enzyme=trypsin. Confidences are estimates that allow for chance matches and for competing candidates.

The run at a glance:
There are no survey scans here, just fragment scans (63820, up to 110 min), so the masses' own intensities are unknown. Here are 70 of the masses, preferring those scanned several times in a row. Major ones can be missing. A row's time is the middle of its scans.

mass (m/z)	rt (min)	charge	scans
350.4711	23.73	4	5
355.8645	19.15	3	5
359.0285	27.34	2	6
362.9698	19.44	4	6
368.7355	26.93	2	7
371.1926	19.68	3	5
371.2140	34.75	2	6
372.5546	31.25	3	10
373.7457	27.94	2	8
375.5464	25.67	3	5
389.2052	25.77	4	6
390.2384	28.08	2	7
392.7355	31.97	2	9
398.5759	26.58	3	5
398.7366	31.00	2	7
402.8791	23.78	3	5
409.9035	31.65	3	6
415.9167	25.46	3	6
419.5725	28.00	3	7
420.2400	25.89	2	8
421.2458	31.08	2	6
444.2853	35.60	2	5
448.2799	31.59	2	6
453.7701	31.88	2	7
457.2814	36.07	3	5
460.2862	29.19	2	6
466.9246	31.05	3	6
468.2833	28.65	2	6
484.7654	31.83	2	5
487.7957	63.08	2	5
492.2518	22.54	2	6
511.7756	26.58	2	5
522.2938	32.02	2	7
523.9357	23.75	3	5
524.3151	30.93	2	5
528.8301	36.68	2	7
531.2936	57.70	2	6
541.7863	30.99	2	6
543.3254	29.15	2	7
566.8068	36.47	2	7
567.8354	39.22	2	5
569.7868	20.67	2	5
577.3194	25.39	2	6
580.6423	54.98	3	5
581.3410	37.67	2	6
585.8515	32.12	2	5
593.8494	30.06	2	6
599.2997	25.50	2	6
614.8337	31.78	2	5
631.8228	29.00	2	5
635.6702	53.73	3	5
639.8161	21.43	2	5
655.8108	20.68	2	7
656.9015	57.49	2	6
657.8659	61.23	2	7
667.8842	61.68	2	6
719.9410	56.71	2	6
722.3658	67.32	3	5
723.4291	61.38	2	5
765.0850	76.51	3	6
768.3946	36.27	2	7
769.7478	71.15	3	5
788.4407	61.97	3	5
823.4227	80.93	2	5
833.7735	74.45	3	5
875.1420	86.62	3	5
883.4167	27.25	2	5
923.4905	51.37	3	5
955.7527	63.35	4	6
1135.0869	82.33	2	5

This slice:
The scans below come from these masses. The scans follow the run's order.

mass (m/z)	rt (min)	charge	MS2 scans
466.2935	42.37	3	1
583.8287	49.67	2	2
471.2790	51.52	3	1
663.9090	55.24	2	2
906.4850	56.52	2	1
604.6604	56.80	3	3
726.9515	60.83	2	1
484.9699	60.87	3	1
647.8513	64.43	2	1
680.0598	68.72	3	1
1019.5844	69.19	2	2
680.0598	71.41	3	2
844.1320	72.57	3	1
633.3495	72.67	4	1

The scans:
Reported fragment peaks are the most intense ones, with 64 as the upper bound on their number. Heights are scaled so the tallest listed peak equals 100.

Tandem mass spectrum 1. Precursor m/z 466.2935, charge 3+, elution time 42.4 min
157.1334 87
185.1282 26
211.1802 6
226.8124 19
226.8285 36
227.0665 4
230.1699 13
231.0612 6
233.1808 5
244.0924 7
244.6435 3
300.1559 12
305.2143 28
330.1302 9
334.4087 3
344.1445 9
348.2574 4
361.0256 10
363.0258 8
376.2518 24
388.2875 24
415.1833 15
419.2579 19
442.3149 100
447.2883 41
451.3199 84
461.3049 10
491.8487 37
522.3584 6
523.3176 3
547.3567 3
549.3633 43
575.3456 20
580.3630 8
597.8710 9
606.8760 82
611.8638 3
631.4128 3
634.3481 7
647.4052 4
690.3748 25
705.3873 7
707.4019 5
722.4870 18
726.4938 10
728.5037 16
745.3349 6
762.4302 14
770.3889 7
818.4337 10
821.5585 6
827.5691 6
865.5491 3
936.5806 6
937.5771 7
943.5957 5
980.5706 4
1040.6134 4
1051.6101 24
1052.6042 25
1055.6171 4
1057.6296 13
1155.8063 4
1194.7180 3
Marked peaks: a2 (157.1334) | b2 (185.1282) | DD internal (231.0612) | b3 (300.1559) | intact tag (305.2143) | DDV internal (330.1302) | LDD internal (344.1445) | b4 (415.1833) | y2^2 (442.3149) | y1 (451.3199) | y3^2 (491.8487) | y4^2 (549.3633) | y5-H2O^2 (597.8710) | y5^2 (606.8760) | DVK[TMTpro] internal (647.4052) | DDVK[TMTpro] internal (762.4302)
Possible sequences:
1. ALDDVK[TMTpro]K[TMTpro] (very strong, 98%)

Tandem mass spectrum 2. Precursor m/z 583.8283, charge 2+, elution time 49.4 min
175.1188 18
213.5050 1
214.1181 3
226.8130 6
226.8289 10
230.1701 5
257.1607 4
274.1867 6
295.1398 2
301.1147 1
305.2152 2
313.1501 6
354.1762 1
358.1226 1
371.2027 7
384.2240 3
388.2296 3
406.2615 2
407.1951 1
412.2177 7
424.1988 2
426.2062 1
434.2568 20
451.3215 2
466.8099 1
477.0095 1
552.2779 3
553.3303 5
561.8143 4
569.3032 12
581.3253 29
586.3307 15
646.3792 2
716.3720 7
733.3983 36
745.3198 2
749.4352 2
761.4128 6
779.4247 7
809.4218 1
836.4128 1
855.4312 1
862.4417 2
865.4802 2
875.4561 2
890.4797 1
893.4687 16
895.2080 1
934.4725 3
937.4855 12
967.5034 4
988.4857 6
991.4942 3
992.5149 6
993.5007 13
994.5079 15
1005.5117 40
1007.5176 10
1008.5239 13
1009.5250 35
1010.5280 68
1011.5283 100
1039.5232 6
Marked peaks: y1 (175.1188) | y2-NH3 (257.1607) | y2 (274.1867) | PTN-H2O internal (295.1398) | intact tag (305.2152) | PTN internal (313.1501) | y3-NH3 (371.2027) | y3 (388.2296) | a1 (406.2615) | PTNV internal (412.2177) | b1 (434.2568) | a2 (553.3303) | y5-NH3 (569.3032) | b2 (581.3253) | y5 (586.3307) | y6-NH3 (716.3720) | y6 (733.3983) | b4-H2O (761.4128) | b4 (779.4247) | b5-H2O (875.4561) | b5 (893.4687)
Possible sequences:
1. [TMTpro]-EFPTNVR (very strong, 98%)

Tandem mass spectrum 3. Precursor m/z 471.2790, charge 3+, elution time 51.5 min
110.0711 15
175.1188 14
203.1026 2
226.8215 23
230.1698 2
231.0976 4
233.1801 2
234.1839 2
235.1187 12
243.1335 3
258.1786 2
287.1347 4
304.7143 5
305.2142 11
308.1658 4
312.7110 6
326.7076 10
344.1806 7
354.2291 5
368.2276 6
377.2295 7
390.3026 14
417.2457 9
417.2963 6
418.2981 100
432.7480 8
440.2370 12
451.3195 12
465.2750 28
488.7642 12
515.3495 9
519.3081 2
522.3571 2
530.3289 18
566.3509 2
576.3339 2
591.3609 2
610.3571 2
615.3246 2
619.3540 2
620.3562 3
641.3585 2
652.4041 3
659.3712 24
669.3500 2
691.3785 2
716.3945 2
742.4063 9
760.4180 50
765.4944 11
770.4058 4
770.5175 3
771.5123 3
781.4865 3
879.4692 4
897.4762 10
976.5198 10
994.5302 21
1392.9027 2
Marked peaks: Imm-H (110.0711) | y1 (175.1188) | TE-CO internal (203.1026) | TE internal (231.0976) | PH internal (235.1187) | EI internal (243.1335) | y2-NH3 (287.1347) | intact tag (305.2142) | b3^2 (326.7076) | TEI internal (344.1806) | b4-H2O^2 (368.2276) | b4^2 (377.2295) | a1 (390.3026) | y3 (417.2457) | b1 (418.2981) | b5-H2O^2 (432.7480) | y7-H2O^2 (440.2370) | prec-H2O^3 (465.2750) | y8-H2O^2 (488.7642) | b2 (515.3495) | y4 (530.3289) | b8-H2O^2 (610.3571) | b8^2 (619.3540) | y5-H2O (641.3585) | b3 (652.4041) | y5 (659.3712) | PHTEII internal (691.3785) | y6-H2O (742.4063) | y6 (760.4180) | y7-H2O (879.4692) | y7 (897.4762) | y8-H2O (976.5198) | y8 (994.5302)
Possible sequences:
1. [TMTpro]-IPHTEIIER (very strong, 99%)

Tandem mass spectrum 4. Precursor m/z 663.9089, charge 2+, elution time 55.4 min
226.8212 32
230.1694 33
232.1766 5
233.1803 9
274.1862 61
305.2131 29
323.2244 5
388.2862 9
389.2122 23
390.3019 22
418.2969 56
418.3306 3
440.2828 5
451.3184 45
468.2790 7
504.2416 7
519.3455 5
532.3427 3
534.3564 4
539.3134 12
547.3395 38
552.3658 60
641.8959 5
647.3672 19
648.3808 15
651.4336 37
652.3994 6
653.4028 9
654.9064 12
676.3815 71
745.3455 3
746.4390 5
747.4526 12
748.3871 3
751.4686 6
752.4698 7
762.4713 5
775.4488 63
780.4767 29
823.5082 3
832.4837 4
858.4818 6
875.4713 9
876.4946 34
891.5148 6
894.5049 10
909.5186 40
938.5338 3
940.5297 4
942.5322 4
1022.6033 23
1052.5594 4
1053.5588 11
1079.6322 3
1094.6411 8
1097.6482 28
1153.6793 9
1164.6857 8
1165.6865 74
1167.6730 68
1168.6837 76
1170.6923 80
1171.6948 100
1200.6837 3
Marked peaks: no ion series assigned
Possible sequences: no peptide assigned

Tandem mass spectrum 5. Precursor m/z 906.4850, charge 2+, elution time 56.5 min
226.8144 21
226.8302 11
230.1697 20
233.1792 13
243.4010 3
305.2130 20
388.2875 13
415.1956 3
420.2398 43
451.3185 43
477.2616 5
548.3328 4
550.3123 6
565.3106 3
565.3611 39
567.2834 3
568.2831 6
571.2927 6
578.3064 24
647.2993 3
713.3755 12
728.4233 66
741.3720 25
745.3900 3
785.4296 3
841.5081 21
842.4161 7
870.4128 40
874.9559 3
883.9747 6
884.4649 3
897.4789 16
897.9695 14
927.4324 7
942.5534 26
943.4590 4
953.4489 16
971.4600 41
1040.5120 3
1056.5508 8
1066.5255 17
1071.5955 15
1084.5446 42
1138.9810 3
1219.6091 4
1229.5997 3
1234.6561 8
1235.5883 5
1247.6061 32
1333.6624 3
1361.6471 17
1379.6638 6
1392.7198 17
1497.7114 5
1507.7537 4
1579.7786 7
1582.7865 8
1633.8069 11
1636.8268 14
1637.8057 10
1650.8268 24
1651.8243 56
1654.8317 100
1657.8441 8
Marked peaks: intact tag (305.2130) | b1 (420.2398) | y1 (451.3185) | b2 (477.2616) | y2-NH3 (548.3328) | a3 (550.3123) | y2 (565.3611) | b3 (578.3064) | a4 (713.3755) | y3 (728.4233) | b4 (741.3720) | y4 (841.5081) | a5 (842.4161) | b5 (870.4128) | prec-H2O^2 (897.4789) | prec-NH3^2 (897.9695) | y5 (942.5534) | a6 (943.4590) | b6-H2O (953.4489) | b6 (971.4600) | a7 (1056.5508) | b7-H2O (1066.5255) | y6 (1071.5955) | b7 (1084.5446) | a8 (1219.6091) | b8-H2O (1229.5997) | y7 (1234.6561) | b8 (1247.6061) | a9 (1333.6624) | b9 (1361.6471) | y9 (1392.7198)
Possible sequences:
1. [TMTpro]-DGTYETIYNK[TMTpro] (very strong, 99%)

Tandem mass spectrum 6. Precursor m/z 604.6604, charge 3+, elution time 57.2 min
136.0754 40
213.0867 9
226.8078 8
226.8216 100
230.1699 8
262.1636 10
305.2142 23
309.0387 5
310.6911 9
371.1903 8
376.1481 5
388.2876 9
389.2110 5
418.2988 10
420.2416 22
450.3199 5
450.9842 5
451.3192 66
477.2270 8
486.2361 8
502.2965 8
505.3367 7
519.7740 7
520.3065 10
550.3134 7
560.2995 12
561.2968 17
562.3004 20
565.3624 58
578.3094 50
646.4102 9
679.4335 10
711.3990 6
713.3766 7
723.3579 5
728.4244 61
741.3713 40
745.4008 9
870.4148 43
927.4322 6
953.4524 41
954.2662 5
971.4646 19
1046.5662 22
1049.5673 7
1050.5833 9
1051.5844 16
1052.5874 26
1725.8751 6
The same neutral mass as scan 5, in a different charge state. Recurring here: scan 5's b1, b3, b4, b5, b6, y1, y2 and y3.
Marked peaks: Imm-Y (136.0754) | intact tag (305.2142) | b1 (420.2416) | y1 (451.3192) | a3 (550.3134) | b3-H2O (560.2995) | y2 (565.3624) | b3 (578.3094) | y3-NH3 (711.3990) | a4 (713.3766) | b4-H2O (723.3579) | y3 (728.4244) | b4 (741.3713) | b5 (870.4148) | b6-H2O (953.4524) | b6 (971.4646)
Possible sequences:
1. [TMTpro]-DGTYETIYNK[TMTpro] (very strong, 99%)

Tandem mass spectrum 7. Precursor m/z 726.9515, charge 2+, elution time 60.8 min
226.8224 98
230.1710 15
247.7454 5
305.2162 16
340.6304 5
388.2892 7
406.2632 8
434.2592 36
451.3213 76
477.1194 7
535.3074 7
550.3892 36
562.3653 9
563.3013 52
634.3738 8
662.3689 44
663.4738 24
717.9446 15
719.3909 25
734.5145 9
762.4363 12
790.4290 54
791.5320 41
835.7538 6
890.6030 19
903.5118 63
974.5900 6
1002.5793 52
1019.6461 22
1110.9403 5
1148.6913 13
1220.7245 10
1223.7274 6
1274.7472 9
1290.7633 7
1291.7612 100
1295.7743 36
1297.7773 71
Marked peaks: intact tag (305.2162) | a1 (406.2632) | b1 (434.2592) | y1 (451.3213) | a2 (535.3074) | y2 (550.3892) | b2 (563.3013) | a3 (634.3738) | b3 (662.3689) | y3 (663.4738) | prec-H2O^2 (717.9446) | b4 (719.3909) | y4 (734.5145) | a5 (762.4363) | b5 (790.4290) | y5 (791.5320) | y6 (890.6030) | b6 (903.5118) | a7 (974.5900) | b7 (1002.5793) | y7 (1019.6461)
Possible sequences:
1. [TMTpro]-EEVGALVK[TMTpro] (very strong, 99%)

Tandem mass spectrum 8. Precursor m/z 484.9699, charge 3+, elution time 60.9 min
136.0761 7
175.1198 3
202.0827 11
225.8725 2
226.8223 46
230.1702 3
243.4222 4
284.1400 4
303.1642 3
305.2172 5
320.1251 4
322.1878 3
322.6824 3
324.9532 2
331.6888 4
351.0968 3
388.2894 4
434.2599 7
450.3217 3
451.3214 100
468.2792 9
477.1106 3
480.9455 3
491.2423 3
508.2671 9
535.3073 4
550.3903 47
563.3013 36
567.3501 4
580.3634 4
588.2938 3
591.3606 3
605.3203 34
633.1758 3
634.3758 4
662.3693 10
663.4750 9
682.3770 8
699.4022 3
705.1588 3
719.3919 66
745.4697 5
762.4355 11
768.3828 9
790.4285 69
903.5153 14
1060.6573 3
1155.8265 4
The same neutral mass as scan 7, in a different charge state and at about the same time. The peaks in common include scan 7's b2, b3, b4, b5, b6, y1, y2 and y3.
Marked peaks: intact tag (305.2172) | b1 (434.2599) | y1 (451.3214) | a2 (535.3073) | y2 (550.3903) | b2 (563.3013) | a3 (634.3758) | b3 (662.3693) | y3 (663.4750) | b4 (719.3919) | a5 (762.4355) | b5 (790.4285) | b6 (903.5153)
Possible sequences:
1. [TMTpro]-EEVGALVK[TMTpro] (very strong, 99%)

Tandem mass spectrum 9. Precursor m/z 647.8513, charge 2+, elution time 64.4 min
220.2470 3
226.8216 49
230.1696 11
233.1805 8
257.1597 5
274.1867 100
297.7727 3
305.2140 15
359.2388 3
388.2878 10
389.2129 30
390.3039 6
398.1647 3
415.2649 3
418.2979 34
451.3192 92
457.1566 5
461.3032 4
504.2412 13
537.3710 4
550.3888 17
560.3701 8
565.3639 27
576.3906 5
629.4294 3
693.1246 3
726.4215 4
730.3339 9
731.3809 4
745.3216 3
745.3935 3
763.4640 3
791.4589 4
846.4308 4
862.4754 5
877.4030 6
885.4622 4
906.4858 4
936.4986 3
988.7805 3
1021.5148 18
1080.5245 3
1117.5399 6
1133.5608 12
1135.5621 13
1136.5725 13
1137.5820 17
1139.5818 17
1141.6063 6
Marked peaks: y2-NH3 (257.1597) | y2 (274.1867) | intact tag (305.2140) | y3 (389.2129) | a1 (390.3039) | b1 (418.2979) | PEN[Deamidated]D internal (457.1566) | y4 (504.2412) | a2 (537.3710) | b2 (565.3639) | y6 (730.3339) | a4 (763.4640) | b4 (791.4589) | y7 (877.4030) | b5 (906.4858) | b6 (1021.5148)
Possible sequences:
1. [TMTpro]-LFPEN[Deamidated]DVR (very strong, 99%)

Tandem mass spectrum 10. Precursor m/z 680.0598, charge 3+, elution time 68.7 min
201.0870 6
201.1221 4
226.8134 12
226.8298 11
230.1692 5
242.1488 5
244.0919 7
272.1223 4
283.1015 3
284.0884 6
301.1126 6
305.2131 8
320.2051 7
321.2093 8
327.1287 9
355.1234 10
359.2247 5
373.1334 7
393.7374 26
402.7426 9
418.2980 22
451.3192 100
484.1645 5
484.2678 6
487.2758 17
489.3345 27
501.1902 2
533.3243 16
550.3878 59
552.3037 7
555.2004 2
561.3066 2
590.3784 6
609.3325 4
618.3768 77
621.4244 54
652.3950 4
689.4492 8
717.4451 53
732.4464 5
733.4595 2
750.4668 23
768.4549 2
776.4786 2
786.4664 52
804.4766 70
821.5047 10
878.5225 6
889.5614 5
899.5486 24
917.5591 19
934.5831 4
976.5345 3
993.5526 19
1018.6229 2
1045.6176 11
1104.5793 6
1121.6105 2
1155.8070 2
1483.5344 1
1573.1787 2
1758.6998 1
Marked peaks: AE internal (201.0870) | SL internal (201.1221) | LQ internal (242.1488) | QN[Deamidated] internal (244.0919) | AEA internal (272.1223) | QN[Deamidated]G internal (301.1126) | intact tag (305.2131) | N[Deamidated]GAE internal (373.1334) | y5-NH3^2 (402.7426) | b1 (418.2980) | y1 (451.3192) | b2 (489.3345) | y2 (550.3878) | y8-H2O^2 (552.3037) | y8^2 (561.3066) | a3 (590.3784) | y9-NH3^2 (609.3325) | b3 (618.3768) | y3 (621.4244) | a4 (689.4492) | b4 (717.4451) | y4 (750.4668) | a5 (776.4786) | b5-H2O (786.4664) | b5 (804.4766) | y5 (821.5047) | y6 (878.5225) | a6 (889.5614) | b6-H2O (899.5486) | b6 (917.5591) | y7 (993.5526) | b7 (1045.6176) | y8-NH3 (1104.5793) | y8 (1121.6105)
Possible sequences:
1. [TMTpro]-LAEVSLQN[Deamidated]GAEAVK[TMTpro] (strong, 90%)

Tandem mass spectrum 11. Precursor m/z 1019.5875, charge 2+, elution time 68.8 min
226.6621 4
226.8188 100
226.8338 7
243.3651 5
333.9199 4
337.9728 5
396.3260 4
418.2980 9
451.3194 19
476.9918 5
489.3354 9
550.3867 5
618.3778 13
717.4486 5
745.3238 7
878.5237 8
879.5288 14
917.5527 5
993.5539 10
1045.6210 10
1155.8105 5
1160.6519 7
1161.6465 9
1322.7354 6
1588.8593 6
The same neutral mass as scan 10, at another charge and at about the same time. The peaks in common include that scan's b2, b3, b4, b7, y1, y2, y6 and y7.
Marked peaks: b1 (418.2980) | y1 (451.3194) | b2 (489.3354) | y2 (550.3867) | b3 (618.3778) | b4 (717.4486) | y6 (878.5237) | y7 (993.5539) | b7 (1045.6210) | b8 (1160.6519) | b8 iso1 (1161.6465)
Possible sequences:
1. [TMTpro]-LAEVSLQN[Deamidated]GAEAVK[TMTpro] (strong, 90%)

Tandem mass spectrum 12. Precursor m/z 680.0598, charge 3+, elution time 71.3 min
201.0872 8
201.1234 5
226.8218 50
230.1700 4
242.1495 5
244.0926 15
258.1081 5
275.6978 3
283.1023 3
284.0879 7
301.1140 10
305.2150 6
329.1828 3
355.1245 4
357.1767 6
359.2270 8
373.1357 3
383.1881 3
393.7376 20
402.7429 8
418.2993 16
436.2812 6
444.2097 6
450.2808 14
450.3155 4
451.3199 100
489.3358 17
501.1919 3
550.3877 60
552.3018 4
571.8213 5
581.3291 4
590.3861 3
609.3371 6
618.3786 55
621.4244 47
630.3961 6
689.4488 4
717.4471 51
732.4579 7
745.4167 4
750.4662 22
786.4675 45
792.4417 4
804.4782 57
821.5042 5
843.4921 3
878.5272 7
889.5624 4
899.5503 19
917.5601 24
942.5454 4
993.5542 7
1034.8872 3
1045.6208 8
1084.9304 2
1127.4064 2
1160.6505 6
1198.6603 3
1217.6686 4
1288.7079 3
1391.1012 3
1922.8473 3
The same precursor as scan 10, but 3 min later. The peaks in common include scan 10's b7, y1, y2, y3, y4, y5, y6 and y7.
Marked peaks: AE internal (201.0872) | SL internal (201.1234) | LQ internal (242.1495) | QN[Deamidated] internal (244.0926) | GAE internal (258.1081) | y2^2 (275.6978) | QN[Deamidated]G internal (301.1140) | intact tag (305.2150) | SLQ internal (329.1828) | LQN[Deamidated] internal (357.1767) | N[Deamidated]GAE internal (373.1357) | y5-NH3^2 (402.7429) | b1 (418.2993) | SLQN[Deamidated] internal (444.2097) | y1 (451.3199) | b2 (489.3358) | y2 (550.3877) | y8-H2O^2 (552.3018) | a3 (590.3861) | y9-NH3^2 (609.3371) | b3 (618.3786) | y3 (621.4244) | a4 (689.4488) | b4 (717.4471) | y4-H2O (732.4579) | y4 (750.4662) | b5-H2O (786.4675) | b5 (804.4782) | y5 (821.5042) | y6 (878.5272) | a6 (889.5624) | b6-H2O (899.5503) | b6 (917.5601) | y7 (993.5542) | b7 (1045.6208) | b8 (1160.6505) | b9 (1217.6686) | b10 (1288.7079)
Possible sequences:
1. [TMTpro]-LAEVSLQN[Deamidated]GAEAVK[TMTpro] (very strong, 99%)

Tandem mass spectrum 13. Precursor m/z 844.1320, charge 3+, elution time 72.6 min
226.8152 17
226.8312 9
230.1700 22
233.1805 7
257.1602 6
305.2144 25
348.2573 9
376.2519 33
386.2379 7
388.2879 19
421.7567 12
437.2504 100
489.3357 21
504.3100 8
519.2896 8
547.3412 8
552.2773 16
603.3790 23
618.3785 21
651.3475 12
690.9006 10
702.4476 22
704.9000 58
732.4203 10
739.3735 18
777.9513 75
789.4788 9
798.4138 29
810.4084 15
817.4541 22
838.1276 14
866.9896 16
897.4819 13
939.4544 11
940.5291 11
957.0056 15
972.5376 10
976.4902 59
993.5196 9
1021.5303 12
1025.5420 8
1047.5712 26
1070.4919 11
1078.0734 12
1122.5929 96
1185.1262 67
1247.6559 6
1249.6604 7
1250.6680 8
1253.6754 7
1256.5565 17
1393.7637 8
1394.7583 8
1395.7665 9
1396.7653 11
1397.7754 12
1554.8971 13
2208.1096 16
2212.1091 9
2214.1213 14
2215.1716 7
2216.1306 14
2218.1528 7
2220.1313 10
Marked peaks: y2-NH3 (257.1602) | intact tag (305.2144) | a1 (348.2573) | b1 (376.2519) | y3 (437.2504) | b2 (489.3357) | y4 (552.2773) | b3 (618.3785) | y5 (651.3475) | b7^2 (704.9000) | b4 (732.4203) | y10^2 (777.9513) | y6 (798.4138) | b9^2 (817.4541) | prec-H2O^3 (838.1276) | b10^2 (866.9896) | y7 (897.4819) | b11^2 (940.5291) | y13^2 (957.0056) | b6 (976.4902) | y14^2 (1021.5303) | y8 (1025.5420) | b13^2 (1047.5712) | y15^2 (1078.0734) | y9 (1122.5929) | y10 (1554.8971)
Possible sequences:
1. [TMTpro]-ALENEDK[TMTpro]PQVFVDYVR (very strong, 99%)
Likely co-fragmented peptide: [TMTpro]-QAVVSAQSSLDAMEAGYSVGTR/3 at m/z 844.43, with b2 (504.3100) | y5 (519.2896) | b3 (603.3790) | b4 (702.4476) | y7 (739.3735) | b5 (789.4788) | y8 (810.4084) | y9 (939.4544) | y10 (1070.4919) | y12 (1256.5565)

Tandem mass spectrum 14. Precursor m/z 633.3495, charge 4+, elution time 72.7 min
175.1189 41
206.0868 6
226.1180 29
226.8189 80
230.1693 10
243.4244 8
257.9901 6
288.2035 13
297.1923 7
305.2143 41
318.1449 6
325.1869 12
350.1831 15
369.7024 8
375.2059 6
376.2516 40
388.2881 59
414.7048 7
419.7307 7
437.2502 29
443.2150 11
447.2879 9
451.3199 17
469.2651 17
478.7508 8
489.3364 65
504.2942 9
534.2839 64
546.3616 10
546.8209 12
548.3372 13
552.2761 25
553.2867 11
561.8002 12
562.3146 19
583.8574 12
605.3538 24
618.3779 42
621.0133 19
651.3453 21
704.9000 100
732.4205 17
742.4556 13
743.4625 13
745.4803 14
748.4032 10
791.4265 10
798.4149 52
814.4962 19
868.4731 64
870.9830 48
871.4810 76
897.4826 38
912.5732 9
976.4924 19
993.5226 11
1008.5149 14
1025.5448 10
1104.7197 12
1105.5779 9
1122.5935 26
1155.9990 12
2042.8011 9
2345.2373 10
Same neutral mass as scan 13, at another charge and at about the same time. Recurring here: scan 13's b7^2, y3, y4, y5, y6, y7, y8 and y9.
Marked peaks: y1 (175.1189) | intact tag (305.2143) | PQV internal (325.1869) | b1 (376.2516) | y3 (437.2502) | b2 (489.3364) | y4 (552.2761) | y9-NH3^2 (553.2867) | y9^2 (561.8002) | b3 (618.3779) | y5 (651.3453) | b7^2 (704.9000) | b4 (732.4205) | NEDK[TMTpro] internal (791.4265) | y6 (798.4149) | y7 (897.4826) | b6 (976.4924) | y8-NH3 (1008.5149) | y8 (1025.5448) | y9 (1122.5935)
Possible sequences:
1. [TMTpro]-ALENEDK[TMTpro]PQVFVDYVR (very strong, 99%)

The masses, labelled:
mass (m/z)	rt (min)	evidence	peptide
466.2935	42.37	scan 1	ALDDVK[TMTpro]K[TMTpro]
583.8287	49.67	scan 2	[TMTpro]-EFPTNVR
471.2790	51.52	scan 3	[TMTpro]-IPHTEIIER
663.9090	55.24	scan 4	not assigned
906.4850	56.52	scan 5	[TMTpro]-DGTYETIYNK[TMTpro]
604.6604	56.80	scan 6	[TMTpro]-DGTYETIYNK[TMTpro]
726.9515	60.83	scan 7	[TMTpro]-EEVGALVK[TMTpro]
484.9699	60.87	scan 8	[TMTpro]-EEVGALVK[TMTpro]
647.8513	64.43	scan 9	[TMTpro]-LFPEN[Deamidated]DVR
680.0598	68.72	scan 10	[TMTpro]-LAEVSLQN[Deamidated]GAEAVK[TMTpro]
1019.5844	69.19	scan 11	[TMTpro]-LAEVSLQN[Deamidated]GAEAVK[TMTpro]
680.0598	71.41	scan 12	[TMTpro]-LAEVSLQN[Deamidated]GAEAVK[TMTpro]
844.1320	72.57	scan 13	[TMTpro]-ALENEDK[TMTpro]PQVFVDYVR
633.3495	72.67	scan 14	[TMTpro]-ALENEDK[TMTpro]PQVFVDYVR